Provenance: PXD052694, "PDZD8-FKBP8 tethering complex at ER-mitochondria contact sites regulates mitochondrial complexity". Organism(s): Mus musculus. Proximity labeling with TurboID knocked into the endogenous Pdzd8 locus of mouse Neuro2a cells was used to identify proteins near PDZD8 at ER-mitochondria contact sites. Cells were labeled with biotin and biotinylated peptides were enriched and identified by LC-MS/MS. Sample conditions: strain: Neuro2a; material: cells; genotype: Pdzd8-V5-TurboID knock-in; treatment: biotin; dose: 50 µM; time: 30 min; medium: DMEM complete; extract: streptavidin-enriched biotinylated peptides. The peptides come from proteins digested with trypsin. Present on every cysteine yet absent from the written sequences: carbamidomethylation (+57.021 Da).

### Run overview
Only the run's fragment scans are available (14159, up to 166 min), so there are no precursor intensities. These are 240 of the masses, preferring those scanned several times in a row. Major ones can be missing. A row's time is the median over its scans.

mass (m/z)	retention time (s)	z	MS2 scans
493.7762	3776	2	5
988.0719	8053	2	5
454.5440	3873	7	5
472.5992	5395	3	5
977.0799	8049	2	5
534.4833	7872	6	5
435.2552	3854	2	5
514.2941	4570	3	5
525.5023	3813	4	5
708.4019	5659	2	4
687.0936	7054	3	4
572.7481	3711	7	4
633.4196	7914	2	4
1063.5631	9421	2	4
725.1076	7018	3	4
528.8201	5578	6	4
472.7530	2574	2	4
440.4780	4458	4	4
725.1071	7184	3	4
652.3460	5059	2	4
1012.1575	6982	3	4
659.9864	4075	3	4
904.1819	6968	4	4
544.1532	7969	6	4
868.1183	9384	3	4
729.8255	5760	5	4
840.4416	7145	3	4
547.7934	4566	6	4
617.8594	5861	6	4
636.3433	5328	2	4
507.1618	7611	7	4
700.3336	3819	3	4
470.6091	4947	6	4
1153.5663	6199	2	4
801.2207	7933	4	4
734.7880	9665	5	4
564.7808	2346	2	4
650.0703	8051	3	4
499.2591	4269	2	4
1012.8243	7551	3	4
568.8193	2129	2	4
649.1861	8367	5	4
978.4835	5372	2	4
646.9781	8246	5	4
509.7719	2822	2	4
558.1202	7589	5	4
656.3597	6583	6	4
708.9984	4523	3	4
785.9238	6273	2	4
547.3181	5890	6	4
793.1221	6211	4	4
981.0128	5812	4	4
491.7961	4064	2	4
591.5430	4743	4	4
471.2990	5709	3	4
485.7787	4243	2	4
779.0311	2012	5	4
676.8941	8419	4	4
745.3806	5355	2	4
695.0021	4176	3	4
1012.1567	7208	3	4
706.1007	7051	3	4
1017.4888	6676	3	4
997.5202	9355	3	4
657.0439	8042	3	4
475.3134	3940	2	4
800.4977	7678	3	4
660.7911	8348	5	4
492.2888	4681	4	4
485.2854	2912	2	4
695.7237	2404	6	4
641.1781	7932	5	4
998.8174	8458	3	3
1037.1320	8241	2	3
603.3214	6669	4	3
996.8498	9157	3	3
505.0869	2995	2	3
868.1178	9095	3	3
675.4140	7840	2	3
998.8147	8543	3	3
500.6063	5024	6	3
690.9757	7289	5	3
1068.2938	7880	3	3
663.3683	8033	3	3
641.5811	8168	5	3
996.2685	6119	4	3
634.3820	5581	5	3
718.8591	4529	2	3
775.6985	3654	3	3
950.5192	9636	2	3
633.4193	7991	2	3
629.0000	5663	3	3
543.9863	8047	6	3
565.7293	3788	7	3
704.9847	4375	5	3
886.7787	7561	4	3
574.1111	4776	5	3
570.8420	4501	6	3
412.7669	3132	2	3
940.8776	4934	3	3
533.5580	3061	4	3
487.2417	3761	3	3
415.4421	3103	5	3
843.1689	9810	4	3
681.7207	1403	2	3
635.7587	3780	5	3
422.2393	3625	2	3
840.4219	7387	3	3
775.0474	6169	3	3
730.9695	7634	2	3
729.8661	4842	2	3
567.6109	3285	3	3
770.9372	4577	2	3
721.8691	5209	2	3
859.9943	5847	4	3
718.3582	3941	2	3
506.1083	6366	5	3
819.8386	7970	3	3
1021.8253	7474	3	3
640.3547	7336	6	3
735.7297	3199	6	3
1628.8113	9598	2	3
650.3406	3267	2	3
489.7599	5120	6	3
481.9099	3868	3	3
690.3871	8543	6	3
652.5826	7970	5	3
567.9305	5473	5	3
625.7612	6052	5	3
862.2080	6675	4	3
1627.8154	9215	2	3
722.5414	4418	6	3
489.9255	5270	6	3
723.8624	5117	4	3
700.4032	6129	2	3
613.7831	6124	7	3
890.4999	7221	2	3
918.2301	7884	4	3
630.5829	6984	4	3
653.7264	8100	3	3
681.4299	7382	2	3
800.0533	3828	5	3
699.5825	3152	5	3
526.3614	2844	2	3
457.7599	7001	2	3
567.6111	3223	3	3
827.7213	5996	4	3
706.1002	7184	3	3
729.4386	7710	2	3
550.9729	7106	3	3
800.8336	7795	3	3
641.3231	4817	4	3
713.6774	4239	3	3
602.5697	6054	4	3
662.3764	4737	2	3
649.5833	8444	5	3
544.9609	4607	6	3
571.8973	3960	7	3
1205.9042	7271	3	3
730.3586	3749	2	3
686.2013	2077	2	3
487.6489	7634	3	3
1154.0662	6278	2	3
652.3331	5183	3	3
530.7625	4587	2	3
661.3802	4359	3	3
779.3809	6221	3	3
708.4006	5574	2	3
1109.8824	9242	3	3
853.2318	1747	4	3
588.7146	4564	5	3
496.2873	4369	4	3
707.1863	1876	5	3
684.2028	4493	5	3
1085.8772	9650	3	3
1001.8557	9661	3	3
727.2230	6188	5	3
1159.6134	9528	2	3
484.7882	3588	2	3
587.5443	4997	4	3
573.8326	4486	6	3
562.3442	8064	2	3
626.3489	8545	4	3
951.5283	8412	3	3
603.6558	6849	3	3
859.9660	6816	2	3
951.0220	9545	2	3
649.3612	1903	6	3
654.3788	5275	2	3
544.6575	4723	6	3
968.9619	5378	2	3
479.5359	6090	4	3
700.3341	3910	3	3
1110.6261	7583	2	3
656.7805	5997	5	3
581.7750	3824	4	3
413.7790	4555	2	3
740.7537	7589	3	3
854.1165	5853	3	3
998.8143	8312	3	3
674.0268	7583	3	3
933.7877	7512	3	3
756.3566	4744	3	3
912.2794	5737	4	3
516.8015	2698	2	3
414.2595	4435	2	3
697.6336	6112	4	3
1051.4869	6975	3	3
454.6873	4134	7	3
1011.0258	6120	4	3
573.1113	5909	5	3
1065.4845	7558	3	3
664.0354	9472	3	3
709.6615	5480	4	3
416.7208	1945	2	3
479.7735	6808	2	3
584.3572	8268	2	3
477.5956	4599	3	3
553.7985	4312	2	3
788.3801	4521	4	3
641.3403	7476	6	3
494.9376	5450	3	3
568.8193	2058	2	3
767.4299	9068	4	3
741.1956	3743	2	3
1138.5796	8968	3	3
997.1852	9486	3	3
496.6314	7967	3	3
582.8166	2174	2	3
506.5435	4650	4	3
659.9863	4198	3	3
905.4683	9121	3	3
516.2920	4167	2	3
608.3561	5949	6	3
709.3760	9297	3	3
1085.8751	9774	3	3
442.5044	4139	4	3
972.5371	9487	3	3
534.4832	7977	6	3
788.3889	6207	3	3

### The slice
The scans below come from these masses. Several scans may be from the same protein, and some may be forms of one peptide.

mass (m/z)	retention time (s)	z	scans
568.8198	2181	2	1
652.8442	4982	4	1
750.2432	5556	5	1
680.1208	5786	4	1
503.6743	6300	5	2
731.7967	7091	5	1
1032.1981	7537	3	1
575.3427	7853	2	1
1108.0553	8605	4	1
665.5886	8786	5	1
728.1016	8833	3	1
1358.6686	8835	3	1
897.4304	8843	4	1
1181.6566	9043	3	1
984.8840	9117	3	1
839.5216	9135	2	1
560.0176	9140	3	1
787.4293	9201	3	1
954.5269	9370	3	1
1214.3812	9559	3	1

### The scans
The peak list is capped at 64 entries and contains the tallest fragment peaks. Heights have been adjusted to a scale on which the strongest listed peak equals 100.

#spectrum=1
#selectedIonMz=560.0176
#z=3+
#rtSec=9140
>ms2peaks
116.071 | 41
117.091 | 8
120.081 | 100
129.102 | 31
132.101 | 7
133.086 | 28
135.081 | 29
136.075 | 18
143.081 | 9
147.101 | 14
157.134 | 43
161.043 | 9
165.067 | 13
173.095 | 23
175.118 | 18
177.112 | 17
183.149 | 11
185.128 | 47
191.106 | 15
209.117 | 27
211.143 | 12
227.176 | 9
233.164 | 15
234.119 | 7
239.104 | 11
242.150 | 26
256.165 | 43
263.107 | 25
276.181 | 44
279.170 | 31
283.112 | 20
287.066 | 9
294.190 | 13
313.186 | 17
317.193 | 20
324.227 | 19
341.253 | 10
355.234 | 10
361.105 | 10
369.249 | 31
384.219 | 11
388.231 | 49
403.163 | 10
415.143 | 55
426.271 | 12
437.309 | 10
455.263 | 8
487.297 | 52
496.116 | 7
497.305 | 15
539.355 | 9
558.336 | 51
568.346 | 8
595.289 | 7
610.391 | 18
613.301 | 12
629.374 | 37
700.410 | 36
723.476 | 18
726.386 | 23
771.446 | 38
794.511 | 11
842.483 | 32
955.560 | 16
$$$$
Fragment matches: 175.118 y1, 317.193 y3, 388.231 y4, 487.297 y5, 558.336 y6, 629.374 y7, 700.410 y8, 771.446 y9, 842.483 y10, 955.560 y11, 185.128 b2, 256.165 b3, 369.249 b4, 539.355 b6, 610.391 b7, 723.476 b8, 157.134 a2, 341.253 a4, 242.150 internal LGA, 313.186 internal AAAV, 355.234 internal ALLG
Best hit: ALALLGALLAAAAAVAAAR [0.99]

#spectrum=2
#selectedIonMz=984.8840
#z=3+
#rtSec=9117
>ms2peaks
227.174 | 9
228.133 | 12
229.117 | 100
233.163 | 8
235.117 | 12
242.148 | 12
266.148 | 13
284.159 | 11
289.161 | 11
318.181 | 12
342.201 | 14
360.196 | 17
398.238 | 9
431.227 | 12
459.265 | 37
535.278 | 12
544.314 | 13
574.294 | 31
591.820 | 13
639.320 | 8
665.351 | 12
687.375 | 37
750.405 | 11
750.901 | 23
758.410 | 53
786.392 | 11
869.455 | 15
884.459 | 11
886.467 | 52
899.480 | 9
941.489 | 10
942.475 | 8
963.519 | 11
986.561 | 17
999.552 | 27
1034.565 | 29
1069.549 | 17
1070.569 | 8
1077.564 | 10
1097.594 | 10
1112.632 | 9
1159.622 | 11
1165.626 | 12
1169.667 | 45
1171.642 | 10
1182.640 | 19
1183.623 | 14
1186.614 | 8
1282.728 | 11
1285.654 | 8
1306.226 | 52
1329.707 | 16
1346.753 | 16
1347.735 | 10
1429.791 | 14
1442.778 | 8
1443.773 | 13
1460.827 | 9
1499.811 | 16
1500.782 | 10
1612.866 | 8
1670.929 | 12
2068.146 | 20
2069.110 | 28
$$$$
Fragment matches: 289.161 y2, 360.196 y3, 459.265 y4, 574.294 y5, 687.375 y6, 758.410 y7, 886.467 y8, 999.552 y9, 1112.632 y10, 1169.667 y11, 1282.728 y12, 1429.791 y13, 1670.929 y15, 2068.146 y18, 1034.565 y18^2, 1306.226 y23^2, 229.117 b2, 342.201 b3, 869.455 y8-NH3, 227.174 internal LI, 235.117 internal PH, 242.148 internal QI, 266.148 internal PSV-H2O, 284.159 internal PSV, 318.181 internal FIG, 431.227 internal PSVF, 544.314 internal PSVFL, 639.320 internal PHYQI, 786.392 internal PHYQIF
Best hit: DLIPSVFLPHYQIFIGLLQALDVANR [0.99]

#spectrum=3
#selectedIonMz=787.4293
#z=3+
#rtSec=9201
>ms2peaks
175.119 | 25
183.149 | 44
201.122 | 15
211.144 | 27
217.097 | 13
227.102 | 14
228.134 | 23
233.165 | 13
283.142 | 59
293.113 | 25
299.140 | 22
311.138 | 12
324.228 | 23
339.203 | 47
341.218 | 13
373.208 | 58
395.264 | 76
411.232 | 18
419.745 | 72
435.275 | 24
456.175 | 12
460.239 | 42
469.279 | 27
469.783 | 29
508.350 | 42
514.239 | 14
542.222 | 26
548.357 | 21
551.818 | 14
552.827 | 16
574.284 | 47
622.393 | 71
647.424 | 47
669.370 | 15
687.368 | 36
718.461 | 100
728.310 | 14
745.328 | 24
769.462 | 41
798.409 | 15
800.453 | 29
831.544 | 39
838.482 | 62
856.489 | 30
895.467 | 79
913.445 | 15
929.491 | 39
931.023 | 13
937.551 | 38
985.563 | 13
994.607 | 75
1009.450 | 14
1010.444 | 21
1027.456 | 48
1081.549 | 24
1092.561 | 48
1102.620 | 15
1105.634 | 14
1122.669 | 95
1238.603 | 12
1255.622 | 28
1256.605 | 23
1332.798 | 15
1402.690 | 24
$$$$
Fragment matches: 175.119 y1, 435.275 y3, 548.357 y4, 647.424 y5, 718.461 y6, 831.544 y7, 994.607 y8, 1122.669 y9, 1332.798 y11, 745.328 b6, 1027.456 b9, 1105.634 y9-NH3, 542.222 b5-NH3, 728.310 b6-NH3, 1009.450 b9-H2O, 1010.444 b9-NH3, 283.142 internal PAN, 339.203 internal PLQ
Best hit: QPAFDWPANPLQYIAVLFLR via the M+1 peak [0.99]

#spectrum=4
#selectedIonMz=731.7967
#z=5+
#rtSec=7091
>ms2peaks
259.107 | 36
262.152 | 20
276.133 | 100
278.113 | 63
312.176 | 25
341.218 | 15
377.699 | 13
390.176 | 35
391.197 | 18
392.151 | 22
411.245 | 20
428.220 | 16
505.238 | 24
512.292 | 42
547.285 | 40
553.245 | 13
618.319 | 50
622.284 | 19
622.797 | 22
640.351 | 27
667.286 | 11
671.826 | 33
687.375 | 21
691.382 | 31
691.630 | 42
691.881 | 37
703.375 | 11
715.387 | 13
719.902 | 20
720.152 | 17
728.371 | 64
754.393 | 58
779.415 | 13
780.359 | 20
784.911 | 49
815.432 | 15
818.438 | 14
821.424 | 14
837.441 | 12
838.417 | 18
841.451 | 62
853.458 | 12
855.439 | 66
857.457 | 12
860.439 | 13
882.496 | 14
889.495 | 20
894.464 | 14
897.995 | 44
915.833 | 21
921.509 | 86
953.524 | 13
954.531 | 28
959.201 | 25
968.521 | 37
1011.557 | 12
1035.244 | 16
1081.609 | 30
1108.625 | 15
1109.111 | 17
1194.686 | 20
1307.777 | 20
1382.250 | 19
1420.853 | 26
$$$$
Fragment matches: 312.176 y2, 411.245 y3, 512.292 y4, 640.351 y5, 754.393 y6, 377.699 y6^2, 855.439 y7, 428.220 y7^2, 968.521 y8, 1081.609 y9, 1194.686 y10, 1307.777 y11, 1420.853 y12, 1108.625 y19^2, 921.509 y25^3, 959.201 y26^3, 276.133 b2, 390.176 b3, 553.245 b4, 667.286 b5, 780.359 b6, 837.441 y7-H2O, 838.417 y7-NH3, 259.107 b2-NH3, 278.113 internal NY, 341.218 internal NIL, 391.197 internal YNI, 505.238 internal NYNI
Best hit: FQNYNILPGGVHVSETQNHVIILILTNQTVHR [0.99]

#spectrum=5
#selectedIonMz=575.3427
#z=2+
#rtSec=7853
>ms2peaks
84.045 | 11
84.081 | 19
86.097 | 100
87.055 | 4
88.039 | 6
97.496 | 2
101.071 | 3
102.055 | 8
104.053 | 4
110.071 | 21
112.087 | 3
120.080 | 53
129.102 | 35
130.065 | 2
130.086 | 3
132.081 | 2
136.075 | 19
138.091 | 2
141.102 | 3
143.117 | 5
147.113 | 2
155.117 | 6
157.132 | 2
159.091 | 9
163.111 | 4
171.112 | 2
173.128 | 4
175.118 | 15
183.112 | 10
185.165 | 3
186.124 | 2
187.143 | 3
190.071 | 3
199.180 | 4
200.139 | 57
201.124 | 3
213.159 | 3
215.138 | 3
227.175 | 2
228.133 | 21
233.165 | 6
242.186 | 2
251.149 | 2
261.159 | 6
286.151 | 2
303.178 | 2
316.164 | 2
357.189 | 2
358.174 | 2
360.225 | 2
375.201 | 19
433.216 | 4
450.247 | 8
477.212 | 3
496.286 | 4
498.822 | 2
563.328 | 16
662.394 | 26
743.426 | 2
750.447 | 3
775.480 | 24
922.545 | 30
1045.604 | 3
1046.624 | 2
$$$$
Fragment matches: 175.118 y1, 303.178 y2, 450.247 y3, 563.328 y4, 662.394 y5, 775.480 y6, 922.545 y7, 228.133 b2, 375.201 b3, 286.151 y2-NH3, 433.216 y3-NH3, 357.189 b3-H2O, 358.174 b3-NH3, 87.055 a1, 200.139 a2, 185.165 internal LV-CO, 213.159 internal LV, 233.165 internal LF-CO, 261.159 internal LF, 360.225 internal FLV, 84.045 Q-NH3 immonium, 86.097 L/I immonium, 101.071 Q immonium, 112.087 R-NH3 immonium, 120.080 F immonium
Best hit: NLFLVIFQR [0.99]

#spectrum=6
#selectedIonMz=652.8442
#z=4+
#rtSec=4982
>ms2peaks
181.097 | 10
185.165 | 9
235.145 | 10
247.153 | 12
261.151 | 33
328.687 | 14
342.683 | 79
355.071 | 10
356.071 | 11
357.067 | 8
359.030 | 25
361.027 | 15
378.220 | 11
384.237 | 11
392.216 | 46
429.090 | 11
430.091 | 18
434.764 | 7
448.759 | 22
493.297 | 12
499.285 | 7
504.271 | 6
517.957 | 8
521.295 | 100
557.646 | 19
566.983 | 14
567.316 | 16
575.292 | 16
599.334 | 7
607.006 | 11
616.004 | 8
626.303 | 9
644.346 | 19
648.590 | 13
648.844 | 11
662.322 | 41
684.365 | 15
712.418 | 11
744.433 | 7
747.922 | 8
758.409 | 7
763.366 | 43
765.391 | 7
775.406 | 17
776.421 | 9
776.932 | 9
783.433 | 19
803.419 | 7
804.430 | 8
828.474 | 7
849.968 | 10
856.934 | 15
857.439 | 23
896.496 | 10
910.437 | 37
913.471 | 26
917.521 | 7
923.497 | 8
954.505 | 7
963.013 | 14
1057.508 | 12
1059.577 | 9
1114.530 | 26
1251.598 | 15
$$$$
Fragment matches: 575.292 y5, 662.322 y6, 763.366 y7, 910.437 y8, 1057.508 y9, 1114.530 y10, 1251.598 y11, 626.303 y11^2, 775.406 y14^2, 856.934 y15^2, 913.471 y16^2, 963.013 y17^2, 384.237 b3, 521.295 b4, 261.151 b4^2, 684.365 b5, 342.683 b5^2, 783.433 b6, 392.216 b6^2, 448.759 b7^2, 1059.577 b8, 747.922 b12^2, 517.957 b13^3, 849.968 b14^2, 566.983 b14^3, 923.497 b15^2, 616.004 b15^3, 954.505 y17-NH3^2, 504.271 b4-NH3, 493.297 a4, 648.590 prec-NH3^4, 567.316 b14^3 isotope, 648.844 prec-NH3^4 isotope, 857.439 y15^2 isotope
Best hit: RLNHYVLYKAVHGFFTSNNATR [0.99]

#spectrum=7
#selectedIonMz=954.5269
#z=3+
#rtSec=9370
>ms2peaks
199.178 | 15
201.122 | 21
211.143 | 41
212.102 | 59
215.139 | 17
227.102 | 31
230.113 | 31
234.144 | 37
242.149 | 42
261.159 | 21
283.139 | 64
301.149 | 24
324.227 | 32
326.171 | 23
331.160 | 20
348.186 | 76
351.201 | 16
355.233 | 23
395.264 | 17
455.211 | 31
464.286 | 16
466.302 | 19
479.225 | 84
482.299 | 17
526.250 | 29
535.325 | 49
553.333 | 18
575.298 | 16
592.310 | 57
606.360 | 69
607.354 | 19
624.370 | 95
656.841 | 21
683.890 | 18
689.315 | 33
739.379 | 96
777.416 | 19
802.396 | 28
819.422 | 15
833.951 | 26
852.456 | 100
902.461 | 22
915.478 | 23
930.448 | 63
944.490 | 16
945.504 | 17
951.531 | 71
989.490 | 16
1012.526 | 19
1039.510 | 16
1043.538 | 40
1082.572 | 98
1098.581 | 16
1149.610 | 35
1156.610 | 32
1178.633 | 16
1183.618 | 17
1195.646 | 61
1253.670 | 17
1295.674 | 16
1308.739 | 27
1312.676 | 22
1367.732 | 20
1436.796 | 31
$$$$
Fragment matches: 234.144 y2, 348.186 y3, 479.225 y4, 592.310 y5, 739.379 y6, 852.456 y7, 951.531 y8, 1082.572 y9, 1195.646 y10, 1308.739 y11, 1436.796 y12, 230.113 b3, 301.149 b4, 624.370 b7, 1149.610 b12, 1312.676 b13, 331.160 y3-NH3, 1178.633 y10-NH3, 212.102 b3-H2O, 283.139 b4-H2O, 606.360 b7-H2O, 211.143 internal PL, 227.102 internal PE, 242.149 internal LQ, 261.159 internal IF, 324.227 internal PLL, 326.171 internal PEV, 355.233 internal LQL, 395.264 internal APLL, 455.211 internal PEVE, 526.250 internal PEVEA, 689.315 internal PEVEAY
Best hit: AASAPLLPEVEAYLQLLMVIFLMNSK [0.99]

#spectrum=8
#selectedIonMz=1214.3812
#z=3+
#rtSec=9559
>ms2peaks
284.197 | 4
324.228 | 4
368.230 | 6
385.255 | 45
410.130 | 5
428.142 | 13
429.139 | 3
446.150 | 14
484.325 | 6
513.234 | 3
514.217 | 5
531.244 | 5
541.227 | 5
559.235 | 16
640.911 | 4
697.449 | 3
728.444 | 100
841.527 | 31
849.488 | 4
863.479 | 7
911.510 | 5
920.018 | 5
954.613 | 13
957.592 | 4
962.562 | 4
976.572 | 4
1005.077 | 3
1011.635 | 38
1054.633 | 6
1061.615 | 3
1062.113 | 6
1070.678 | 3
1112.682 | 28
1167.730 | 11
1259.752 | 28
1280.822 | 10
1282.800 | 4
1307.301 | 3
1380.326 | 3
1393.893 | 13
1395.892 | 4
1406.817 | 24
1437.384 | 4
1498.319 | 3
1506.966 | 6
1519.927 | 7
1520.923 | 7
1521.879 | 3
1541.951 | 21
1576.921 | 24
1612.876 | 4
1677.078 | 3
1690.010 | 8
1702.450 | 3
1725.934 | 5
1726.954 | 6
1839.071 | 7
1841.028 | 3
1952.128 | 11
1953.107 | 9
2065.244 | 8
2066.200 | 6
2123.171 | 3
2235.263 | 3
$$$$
Fragment matches: 385.255 y3, 484.325 y4, 728.444 y6, 841.527 y7, 954.613 y8, 1011.635 y9, 1112.682 y10, 1259.752 y11, 1406.817 y12, 1576.921 y14, 1690.010 y15, 1380.326 y24^2, 1541.951 y27^2, 446.150 b4, 559.235 b5, 1612.876 b14, 1725.934 b15, 863.479 b15^2, 920.018 b16^2, 1952.128 b17, 976.572 b17^2, 1061.615 b19^2, 368.230 y3-NH3, 428.142 b4-H2O, 541.227 b5-H2O, 911.510 b16-NH3^2, 531.244 a5, 284.197 internal ILG, 324.228 internal IPI, 1062.113 b19^2 isotope
Best hit: ENSDIPILFSLQRVLLILGLFFTGLLPFVPIR [0.99]

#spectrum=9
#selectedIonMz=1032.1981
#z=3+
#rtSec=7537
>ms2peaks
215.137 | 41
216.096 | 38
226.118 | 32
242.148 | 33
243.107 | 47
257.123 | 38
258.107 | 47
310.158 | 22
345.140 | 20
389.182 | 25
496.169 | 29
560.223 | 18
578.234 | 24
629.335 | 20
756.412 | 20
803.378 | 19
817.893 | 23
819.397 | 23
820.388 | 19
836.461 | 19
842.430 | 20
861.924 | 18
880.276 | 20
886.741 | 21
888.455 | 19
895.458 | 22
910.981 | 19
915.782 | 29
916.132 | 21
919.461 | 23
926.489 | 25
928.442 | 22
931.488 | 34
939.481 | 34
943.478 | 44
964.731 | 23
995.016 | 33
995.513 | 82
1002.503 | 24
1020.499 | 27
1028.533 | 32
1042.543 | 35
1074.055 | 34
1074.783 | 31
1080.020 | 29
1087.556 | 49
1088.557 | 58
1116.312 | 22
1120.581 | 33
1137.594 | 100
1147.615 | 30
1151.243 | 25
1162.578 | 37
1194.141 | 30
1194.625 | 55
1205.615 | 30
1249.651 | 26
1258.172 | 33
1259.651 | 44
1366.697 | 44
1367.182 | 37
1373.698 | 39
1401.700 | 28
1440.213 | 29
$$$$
Fragment matches: no assignments
Best hit: unknown

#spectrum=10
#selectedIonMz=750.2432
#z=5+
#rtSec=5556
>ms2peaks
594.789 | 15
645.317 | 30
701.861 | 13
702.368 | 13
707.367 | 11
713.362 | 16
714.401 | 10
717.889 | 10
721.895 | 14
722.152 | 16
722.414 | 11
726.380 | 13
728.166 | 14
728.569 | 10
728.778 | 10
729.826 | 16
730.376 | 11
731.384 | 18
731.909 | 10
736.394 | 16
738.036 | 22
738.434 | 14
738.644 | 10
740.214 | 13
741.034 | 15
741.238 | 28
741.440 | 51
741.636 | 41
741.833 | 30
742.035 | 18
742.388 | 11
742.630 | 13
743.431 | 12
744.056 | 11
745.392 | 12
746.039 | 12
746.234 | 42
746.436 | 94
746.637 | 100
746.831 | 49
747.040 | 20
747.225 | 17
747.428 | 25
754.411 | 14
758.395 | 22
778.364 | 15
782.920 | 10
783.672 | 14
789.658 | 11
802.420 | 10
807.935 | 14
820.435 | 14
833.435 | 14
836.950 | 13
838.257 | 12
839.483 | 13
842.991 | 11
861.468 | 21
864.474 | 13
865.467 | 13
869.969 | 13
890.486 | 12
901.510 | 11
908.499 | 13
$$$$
Fragment matches: no assignments
Best hit: no peptide assigned

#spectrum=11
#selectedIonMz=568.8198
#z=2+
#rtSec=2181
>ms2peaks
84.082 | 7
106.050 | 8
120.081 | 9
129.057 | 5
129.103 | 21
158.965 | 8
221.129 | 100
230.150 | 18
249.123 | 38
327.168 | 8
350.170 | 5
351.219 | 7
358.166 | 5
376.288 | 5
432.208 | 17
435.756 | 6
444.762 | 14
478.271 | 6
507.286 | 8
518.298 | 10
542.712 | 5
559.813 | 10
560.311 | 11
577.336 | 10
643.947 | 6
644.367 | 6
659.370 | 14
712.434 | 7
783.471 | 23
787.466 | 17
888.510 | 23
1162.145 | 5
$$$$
Fragment matches: 659.370 y5, 787.466 y6, 888.510 y7, 444.762 y7^2, 518.298 y8^2, 249.123 b2, 350.170 b3, 478.271 b4, 435.756 y7-H2O^2, 221.129 a2, 559.813 prec-H2O^2, 560.311 prec-NH3^2, 230.150 internal TK, 84.082 K-NH3 immonium, 120.081 F immonium
Best hit: TFTKWINAR [0.80]

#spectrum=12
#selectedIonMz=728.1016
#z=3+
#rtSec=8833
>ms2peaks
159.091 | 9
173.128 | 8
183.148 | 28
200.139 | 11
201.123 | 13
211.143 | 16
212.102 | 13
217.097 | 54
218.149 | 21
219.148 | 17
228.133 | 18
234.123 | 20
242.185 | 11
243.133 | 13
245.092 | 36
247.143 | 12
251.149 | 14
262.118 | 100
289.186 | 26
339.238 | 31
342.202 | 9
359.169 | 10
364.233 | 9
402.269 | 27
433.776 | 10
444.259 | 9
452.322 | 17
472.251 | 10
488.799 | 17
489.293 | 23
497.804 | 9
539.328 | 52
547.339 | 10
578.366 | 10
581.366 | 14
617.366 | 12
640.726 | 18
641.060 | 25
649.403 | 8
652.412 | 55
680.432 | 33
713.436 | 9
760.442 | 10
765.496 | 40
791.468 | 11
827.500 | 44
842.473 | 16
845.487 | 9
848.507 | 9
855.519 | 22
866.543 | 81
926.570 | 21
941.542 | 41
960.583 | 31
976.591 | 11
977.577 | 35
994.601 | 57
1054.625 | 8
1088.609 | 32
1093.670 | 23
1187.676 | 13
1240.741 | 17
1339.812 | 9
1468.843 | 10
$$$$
Fragment matches: 218.149 y2, 289.186 y3, 402.269 y4, 539.328 y5, 652.412 y6, 765.496 y7, 866.543 y8, 433.776 y8^2, 994.601 y9, 497.804 y9^2, 1093.670 y10, 547.339 y10^2, 1240.741 y11, 1339.812 y12, 1468.843 y13, 791.468 y14^2, 855.519 y15^2, 960.583 y17^2, 640.726 y17^3, 262.118 b2, 359.169 b3, 472.251 b4, 713.436 b6, 842.473 b7, 941.542 b8, 1088.609 b9, 1187.676 b10, 200.139 y2-H2O, 201.123 y2-NH3, 976.591 y9-H2O, 977.577 y9-NH3, 488.799 y9-H2O^2, 489.293 y9-NH3^2, 245.092 b2-NH3, 234.123 a2, 444.259 a4, 183.148 internal PL-CO, 211.143 internal PL, 212.102 internal NP, 219.148 internal VF-CO, 228.133 internal VQ, 242.185 internal LK, 243.133 internal IE, 247.143 internal VF, 251.149 internal LH, 339.238 internal PLK, 342.202 internal IEV, 364.233 internal LLH, 452.322 internal PLKI, 581.366 internal PLKIE, 680.432 internal PLKIEV, 641.060 y17^3 isotope
Best hit: FNPLKIEVFVQTLLHLAAK via the M+1 peak [0.99]

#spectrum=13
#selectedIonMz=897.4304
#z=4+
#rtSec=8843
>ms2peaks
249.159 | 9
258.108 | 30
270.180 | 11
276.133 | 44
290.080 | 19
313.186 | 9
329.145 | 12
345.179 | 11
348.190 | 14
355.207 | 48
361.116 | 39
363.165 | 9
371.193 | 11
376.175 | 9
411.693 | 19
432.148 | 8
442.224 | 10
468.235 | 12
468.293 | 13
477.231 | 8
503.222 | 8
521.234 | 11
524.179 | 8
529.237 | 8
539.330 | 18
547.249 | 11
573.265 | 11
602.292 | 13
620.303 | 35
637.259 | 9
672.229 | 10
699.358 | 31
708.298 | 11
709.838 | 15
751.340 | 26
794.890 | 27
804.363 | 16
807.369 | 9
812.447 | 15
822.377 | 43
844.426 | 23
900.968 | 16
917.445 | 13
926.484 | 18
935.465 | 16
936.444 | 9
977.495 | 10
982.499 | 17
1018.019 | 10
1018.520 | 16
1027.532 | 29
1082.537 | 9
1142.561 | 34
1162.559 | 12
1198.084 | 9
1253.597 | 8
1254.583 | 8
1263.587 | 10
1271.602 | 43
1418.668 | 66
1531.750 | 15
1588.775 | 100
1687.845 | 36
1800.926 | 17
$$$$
Fragment matches: 355.207 y3, 468.293 y4, 539.330 y5, 699.358 y6, 812.447 y7, 926.484 y8, 1027.532 y9, 1142.561 y10, 1271.602 y11, 1418.668 y12, 709.838 y12^2, 1531.750 y13, 1588.775 y14, 794.890 y14^2, 1687.845 y15, 844.426 y15^2, 1800.926 y16, 900.968 y16^2, 982.499 y17^2, 1018.019 y18^2, 1082.537 y19^2, 1162.559 y20^2, 276.133 b2, 363.165 b3, 521.234 b5, 620.303 b6, 751.340 b7, 822.377 b8, 935.465 b9, 1253.597 y11-H2O, 1254.583 y11-NH3, 503.222 b5-H2O, 602.292 b6-H2O, 804.363 b8-H2O, 917.445 b9-H2O, 258.108 internal QE, 270.180 internal LVG, 290.080 internal CE, 313.186 internal ALQ, 329.145 internal QEA, 348.190 internal AYL, 361.116 internal EAC, 371.193 internal LQE, 477.231 internal EAYL, 524.179 internal CEAY, 1018.520 y18^2 isotope
Best hit: FQSSAVMALQEACEAYLVGLFEDTNLCAIHAK [0.99]

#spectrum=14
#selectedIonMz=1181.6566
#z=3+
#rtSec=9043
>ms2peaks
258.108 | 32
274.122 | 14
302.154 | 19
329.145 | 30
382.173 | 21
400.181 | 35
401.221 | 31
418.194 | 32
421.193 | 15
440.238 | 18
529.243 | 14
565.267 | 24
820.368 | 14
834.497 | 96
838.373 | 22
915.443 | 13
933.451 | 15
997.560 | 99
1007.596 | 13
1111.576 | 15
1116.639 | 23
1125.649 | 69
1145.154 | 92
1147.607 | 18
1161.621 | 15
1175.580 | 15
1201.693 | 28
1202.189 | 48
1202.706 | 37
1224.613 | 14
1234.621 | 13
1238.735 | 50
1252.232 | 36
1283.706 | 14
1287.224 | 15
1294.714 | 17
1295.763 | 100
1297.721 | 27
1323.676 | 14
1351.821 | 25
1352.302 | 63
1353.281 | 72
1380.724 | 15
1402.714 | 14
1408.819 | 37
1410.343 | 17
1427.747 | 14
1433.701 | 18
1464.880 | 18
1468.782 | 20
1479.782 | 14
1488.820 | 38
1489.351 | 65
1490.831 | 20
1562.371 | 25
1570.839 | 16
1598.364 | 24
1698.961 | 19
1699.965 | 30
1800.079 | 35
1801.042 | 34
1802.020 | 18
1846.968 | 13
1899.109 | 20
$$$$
Fragment matches: 440.238 y3, 834.497 y7, 997.560 y8, 1125.649 y9, 1238.735 y10, 1351.821 y11, 1464.880 y12, 1800.079 y15, 1899.109 y16, 1116.639 y19^2, 1145.154 y20^2, 1201.693 y21^2, 1252.232 y22^2, 1295.763 y23^2, 1352.302 y24^2, 1408.819 y25^2, 1488.820 y26^2, 1562.371 y27^2, 418.194 b5, 565.267 b6, 838.373 b8, 1287.224 y23-NH3^2, 258.108 b3-H2O, 329.145 b4-H2O, 400.181 b5-H2O, 820.368 b8-H2O, 933.451 b9-H2O, 1234.621 b12-H2O, 274.122 internal CL, 421.193 internal FCL, 1202.189 y21^2 isotope
Best hit: SSTAAFCLLSTLGGYLVTSFLLLKYPALLHQR via the M+2 peak [0.99]

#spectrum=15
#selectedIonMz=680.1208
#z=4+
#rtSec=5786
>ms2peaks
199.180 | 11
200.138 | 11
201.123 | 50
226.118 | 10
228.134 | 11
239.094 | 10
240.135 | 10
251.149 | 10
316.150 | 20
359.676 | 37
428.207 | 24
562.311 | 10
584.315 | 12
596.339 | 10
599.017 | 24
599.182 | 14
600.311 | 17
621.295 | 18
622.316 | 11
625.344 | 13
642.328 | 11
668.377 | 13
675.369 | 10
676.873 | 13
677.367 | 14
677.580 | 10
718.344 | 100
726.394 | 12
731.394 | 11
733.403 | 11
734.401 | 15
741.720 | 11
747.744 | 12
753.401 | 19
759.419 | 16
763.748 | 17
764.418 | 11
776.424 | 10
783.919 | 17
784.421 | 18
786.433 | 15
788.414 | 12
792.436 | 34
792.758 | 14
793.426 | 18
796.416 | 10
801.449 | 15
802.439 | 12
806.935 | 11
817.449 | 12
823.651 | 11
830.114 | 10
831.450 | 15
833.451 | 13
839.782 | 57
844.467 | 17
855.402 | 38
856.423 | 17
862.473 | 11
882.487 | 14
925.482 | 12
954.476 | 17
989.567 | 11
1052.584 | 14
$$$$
Fragment matches: 621.295 y7, 718.344 y8, 359.676 y8^2, 855.402 y9, 428.207 y9^2, 954.476 y10, 733.403 y15^2, 783.919 y16^2, 833.451 y17^2, 989.567 y20^2, 763.748 y23^3, 801.449 y24^3, 839.782 y25^3, 201.123 b2, 316.150 b3, 1052.584 b10, 776.424 b15^2, 882.487 b17^2, 817.449 b16-NH3^2, 200.138 internal AK, 251.149 internal HL, 784.421 y16^2 isotope
Best hit: TVDLSSHLAKVTAEVVLVHPGGGSTSR [0.90]

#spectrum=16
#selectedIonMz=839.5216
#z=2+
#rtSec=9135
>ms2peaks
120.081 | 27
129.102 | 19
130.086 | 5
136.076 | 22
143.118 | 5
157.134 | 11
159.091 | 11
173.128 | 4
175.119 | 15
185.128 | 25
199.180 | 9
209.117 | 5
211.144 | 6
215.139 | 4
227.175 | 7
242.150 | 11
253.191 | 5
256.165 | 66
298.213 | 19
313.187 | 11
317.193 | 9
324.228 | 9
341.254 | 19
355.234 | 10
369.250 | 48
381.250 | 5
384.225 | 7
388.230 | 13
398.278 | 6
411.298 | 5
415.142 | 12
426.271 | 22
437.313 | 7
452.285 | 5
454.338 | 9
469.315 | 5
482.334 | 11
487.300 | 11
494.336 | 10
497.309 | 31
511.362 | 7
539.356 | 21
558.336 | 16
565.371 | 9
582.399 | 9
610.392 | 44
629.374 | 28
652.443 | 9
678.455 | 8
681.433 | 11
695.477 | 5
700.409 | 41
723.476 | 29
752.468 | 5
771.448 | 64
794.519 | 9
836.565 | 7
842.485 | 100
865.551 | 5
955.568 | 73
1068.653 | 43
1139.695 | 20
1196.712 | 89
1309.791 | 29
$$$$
Same neutral mass as scan 1, in a different charge state and at about the same time. Shared peaks include that scan's y4, y5, y6, y7, y8, y9, y10 and y11.
Fragment matches: 175.119 y1, 317.193 y3, 388.230 y4, 487.300 y5, 558.336 y6, 629.374 y7, 700.409 y8, 771.448 y9, 842.485 y10, 955.568 y11, 1068.653 y12, 1139.695 y13, 1196.712 y14, 1309.791 y15, 185.128 b2, 256.165 b3, 369.250 b4, 482.334 b5, 539.356 b6, 610.392 b7, 723.476 b8, 836.565 b9, 157.134 a2, 341.254 a4, 454.338 a5, 511.362 a6, 582.399 a7, 695.477 a8, 199.180 internal LL-CO, 227.175 internal LL, 242.150 internal LGA, 298.213 internal LAL, 313.187 internal AAAV, 355.234 internal ALLG, 411.298 internal LALL
Best hit: ALALLGALLAAAAAVAAAR [0.99]

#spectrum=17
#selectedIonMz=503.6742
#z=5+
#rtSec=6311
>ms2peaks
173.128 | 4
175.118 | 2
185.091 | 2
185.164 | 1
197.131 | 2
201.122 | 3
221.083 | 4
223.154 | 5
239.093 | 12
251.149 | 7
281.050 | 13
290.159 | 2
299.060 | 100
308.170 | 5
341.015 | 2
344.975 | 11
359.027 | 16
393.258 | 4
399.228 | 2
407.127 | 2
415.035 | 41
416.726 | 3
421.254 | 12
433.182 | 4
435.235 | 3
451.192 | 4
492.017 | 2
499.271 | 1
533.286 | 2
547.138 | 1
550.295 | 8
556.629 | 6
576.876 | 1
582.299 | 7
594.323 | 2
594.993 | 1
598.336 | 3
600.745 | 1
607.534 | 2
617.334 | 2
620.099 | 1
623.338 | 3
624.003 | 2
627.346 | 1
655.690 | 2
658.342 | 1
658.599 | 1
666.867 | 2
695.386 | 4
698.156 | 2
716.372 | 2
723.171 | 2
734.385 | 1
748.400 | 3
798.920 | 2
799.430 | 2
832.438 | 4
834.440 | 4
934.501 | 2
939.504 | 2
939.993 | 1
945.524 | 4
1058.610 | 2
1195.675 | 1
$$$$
Fragment matches: 175.118 y1, 435.235 y3, 582.299 y4, 695.386 y5, 832.438 y6, 416.726 y6^2, 945.524 y7, 1058.610 y8, 1195.675 y9, 598.336 y9^2, 399.228 y9^3, 666.867 y10^2, 748.400 y11^2, 499.271 y11^3, 798.920 y12^2, 834.440 y13^2, 556.629 y13^3, 594.323 y14^3, 934.501 y15^2, 623.338 y15^3, 655.690 y16^3, 251.149 b2, 308.170 b3, 421.254 b4, 550.295 b5, 734.385 b7, 290.159 b3-H2O, 716.372 b7-H2O, 223.154 a2, 393.258 a4
Best hit: HIGIEPSLATYHHIIHLFYPR [0.99]

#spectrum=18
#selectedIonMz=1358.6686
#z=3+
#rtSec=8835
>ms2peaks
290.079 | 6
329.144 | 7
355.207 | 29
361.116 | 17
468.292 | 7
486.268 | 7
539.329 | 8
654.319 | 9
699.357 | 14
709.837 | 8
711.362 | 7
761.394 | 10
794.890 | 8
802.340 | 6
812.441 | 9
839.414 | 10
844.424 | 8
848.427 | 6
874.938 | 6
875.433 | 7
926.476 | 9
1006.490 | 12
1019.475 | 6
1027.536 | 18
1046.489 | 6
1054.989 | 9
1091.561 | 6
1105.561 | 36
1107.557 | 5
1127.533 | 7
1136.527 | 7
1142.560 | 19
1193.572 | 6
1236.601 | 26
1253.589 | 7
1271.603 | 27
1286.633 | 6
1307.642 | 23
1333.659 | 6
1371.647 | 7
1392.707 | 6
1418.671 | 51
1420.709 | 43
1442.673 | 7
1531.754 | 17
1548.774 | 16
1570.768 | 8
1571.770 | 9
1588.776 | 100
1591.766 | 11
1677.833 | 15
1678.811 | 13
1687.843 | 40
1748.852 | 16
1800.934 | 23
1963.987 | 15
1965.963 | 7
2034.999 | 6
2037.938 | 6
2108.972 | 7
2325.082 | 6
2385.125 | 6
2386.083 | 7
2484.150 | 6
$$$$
Fragment matches: 355.207 y3, 468.292 y4, 539.329 y5, 699.357 y6, 812.441 y7, 926.476 y8, 1027.536 y9, 1142.560 y10, 1271.603 y11, 1418.671 y12, 709.837 y12^2, 1531.754 y13, 1588.776 y14, 794.890 y14^2, 1687.843 y15, 844.424 y15^2, 1800.934 y16, 1963.987 y17, 2034.999 y18, 486.268 b4, 761.394 b6, 848.427 b7, 1006.490 b9, 1105.561 b10, 1236.601 b11, 1307.642 b12, 654.319 b12^2, 1420.709 b13, 1548.774 b14, 1677.833 b15, 839.414 b15^2, 1748.852 b16, 874.938 b16^2, 2037.938 b18, 1019.475 b18^2, 2108.972 b19, 1054.989 b19^2, 1136.527 b20^2, 2385.125 b21, 2484.150 b22, 1253.589 y11-H2O, 1570.768 y14-H2O, 1571.770 y14-NH3, 1046.489 b19-NH3^2, 1678.811 b30-NH3^2, 290.079 internal CE, 329.144 internal QEA, 361.116 internal EAC, 875.433 b16^2 isotope
Best hit: TDLRFQSSAVMALQEACEAYLVGLFEDTNLCAIHAK via the M+2 peak [0.99]

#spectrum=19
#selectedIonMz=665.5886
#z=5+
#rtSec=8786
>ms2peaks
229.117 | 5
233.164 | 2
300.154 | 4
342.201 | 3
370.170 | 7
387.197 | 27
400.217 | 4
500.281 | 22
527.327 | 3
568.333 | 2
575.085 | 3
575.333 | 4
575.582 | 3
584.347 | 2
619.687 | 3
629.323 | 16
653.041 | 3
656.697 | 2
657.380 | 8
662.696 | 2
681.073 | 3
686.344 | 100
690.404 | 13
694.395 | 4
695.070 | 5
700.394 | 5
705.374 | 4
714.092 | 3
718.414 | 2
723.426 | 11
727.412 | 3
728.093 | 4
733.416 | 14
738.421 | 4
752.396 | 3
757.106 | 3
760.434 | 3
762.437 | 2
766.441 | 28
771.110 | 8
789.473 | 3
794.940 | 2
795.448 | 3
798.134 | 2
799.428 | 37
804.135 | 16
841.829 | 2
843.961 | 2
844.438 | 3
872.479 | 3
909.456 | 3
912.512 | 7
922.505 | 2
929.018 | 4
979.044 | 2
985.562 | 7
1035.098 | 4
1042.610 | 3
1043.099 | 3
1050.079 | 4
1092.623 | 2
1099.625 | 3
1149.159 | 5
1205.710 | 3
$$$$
Fragment matches: 387.197 y3, 500.281 y4, 629.323 y5, 686.344 y6, 799.428 y7, 400.217 y7^2, 912.512 y8, 909.456 b9, 872.479 b16^2, 929.018 b17^2, 619.687 b17^3, 985.562 b18^2, 657.380 b18^3, 1035.098 b19^2, 690.404 b19^3, 723.426 b20^3, 1149.159 b21^2, 766.441 b21^3, 804.135 b22^3, 841.829 b23^3, 370.170 y3-NH3, 229.117 internal VE, 300.154 internal LGE, 342.201 internal VEL
Best hit: APQHTAVGFKQTVHKLLIVVELLLGEIPDR via the M+2 peak [0.90]

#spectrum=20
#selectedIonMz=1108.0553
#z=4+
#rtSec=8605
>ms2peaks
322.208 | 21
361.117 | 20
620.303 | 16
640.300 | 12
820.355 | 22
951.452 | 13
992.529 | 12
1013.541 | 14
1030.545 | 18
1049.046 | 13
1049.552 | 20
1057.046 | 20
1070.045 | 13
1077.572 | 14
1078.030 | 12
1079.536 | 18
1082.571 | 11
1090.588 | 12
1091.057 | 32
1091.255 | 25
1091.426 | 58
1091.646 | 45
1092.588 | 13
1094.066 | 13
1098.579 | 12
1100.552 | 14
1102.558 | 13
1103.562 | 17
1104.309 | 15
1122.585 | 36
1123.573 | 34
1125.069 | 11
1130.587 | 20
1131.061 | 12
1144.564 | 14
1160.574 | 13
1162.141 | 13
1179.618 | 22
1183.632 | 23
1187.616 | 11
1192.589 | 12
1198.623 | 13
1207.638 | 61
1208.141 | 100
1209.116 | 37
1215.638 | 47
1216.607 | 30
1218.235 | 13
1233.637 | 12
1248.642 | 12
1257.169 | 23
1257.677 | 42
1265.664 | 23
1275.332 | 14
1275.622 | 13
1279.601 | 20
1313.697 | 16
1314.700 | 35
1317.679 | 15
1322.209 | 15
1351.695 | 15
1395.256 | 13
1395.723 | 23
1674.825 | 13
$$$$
Fragment matches: 1049.046 y18^2, 1122.585 y19^2, 1207.638 y21^2, 1257.169 y22^2, 1313.697 y23^2, 1395.256 y24^2, 620.303 b6, 951.452 b9, 1079.536 b10, 1279.601 b12, 1198.623 y21-H2O^2, 1248.642 y22-NH3^2, 820.355 b8-H2O, 1144.564 b11-CH4SO, 1103.562 prec-NH3^4, 361.117 internal EAC, 1049.552 y18^2 isotope, 1208.141 y21^2 isotope, 1257.677 y22^2 isotope
Best hit: FQSSAVM[Oxidation]ALQEACEAYLVGLFEDTNLCAIHAKRVTIMPK via the M+1 peak [0.90]

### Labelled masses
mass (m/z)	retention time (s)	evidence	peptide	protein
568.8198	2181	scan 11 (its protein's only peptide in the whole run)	TFTKWINAR (uncertain)	Utrn, if the peptide is right (rests on one peptide)
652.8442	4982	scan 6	RLNHYVLYKAVHGFFTSNNATR	Psmd3
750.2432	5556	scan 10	unknown	-
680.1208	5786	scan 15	TVDLSSHLAKVTAEVVLVHPGGGSTSR	Rpn1
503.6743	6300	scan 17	HIGIEPSLATYHHIIHLFYPR	Ptcd3
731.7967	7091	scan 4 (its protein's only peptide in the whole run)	FQNYNILPGGVHVSETQNHVIILILTNQTVHR	Nup160 (rests on one peptide)
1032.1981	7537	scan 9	unknown	-
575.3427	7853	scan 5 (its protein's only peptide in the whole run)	NLFLVIFQR	Ncbp1 (rests on one peptide)
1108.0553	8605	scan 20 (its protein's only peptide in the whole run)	FQSSAVM[Oxidation]ALQEACEAYLVGLFEDTNLCAIHAKRVTIMPK via the M+1 peak	H3c1 (rests on one peptide)
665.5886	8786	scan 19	APQHTAVGFKQTVHKLLIVVELLLGEIPDR via the M+2 peak	Psmd3
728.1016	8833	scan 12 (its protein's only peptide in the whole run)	FNPLKIEVFVQTLLHLAAK via the M+1 peak	Ncbp1 (rests on one peptide)
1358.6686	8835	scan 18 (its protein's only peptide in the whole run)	TDLRFQSSAVMALQEACEAYLVGLFEDTNLCAIHAK via the M+2 peak	H3c1 (rests on one peptide)
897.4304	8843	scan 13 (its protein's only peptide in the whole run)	FQSSAVMALQEACEAYLVGLFEDTNLCAIHAK	H3c1 (rests on one peptide)
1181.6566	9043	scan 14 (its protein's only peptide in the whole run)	SSTAAFCLLSTLGGYLVTSFLLLKYPALLHQR via the M+2 peak	Gdpd1 (rests on one peptide)
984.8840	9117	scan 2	DLIPSVFLPHYQIFIGLLQALDVANR	Ptcd3
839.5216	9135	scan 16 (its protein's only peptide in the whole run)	ALALLGALLAAAAAVAAAR	Selenon (rests on one peptide)
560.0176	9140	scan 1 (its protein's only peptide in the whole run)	ALALLGALLAAAAAVAAAR	Selenon (rests on one peptide)
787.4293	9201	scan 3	QPAFDWPANPLQYIAVLFLR via the M+1 peak	Ptcd3
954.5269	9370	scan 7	AASAPLLPEVEAYLQLLMVIFLMNSK	Psmd3
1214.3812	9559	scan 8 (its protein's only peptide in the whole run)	ENSDIPILFSLQRVLLILGLFFTGLLPFVPIR	Gdpd1 (rests on one peptide)

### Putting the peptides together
- Scans 2, 3 and 17: 3 peptides of Small ribosomal subunit protein mS39 (Ptcd3, Q14C51). These scans cover residues 361-381, 480-505 and 566-585 of its 685 residues.
- Scans 5 and 12: 2 peptides of Nuclear cap-binding protein subunit 1 (Ncbp1, Q3UYV9). These scans cover residues 539-557 and 708-716 of its 790 residues.
- Scans 6, 7 and 19: 3 peptides of 26S proteasome non-ATPase regulatory subunit 3 (Psmd3, P14685). These scans cover residues 103-124, 150-175 and 312-341 of its 530 residues.
- Scans 8 and 14: 2 peptides of Lysophospholipase D GDPD1 (Gdpd1, Q9CRY7). These scans cover residues 2-33 and 192-223 of its 314 residues.
- Scans 13, 18 and 20: 3 peptides of Histone H3.1 (H3c1, P68433). These scans cover residues 81-123 of its 136 residues.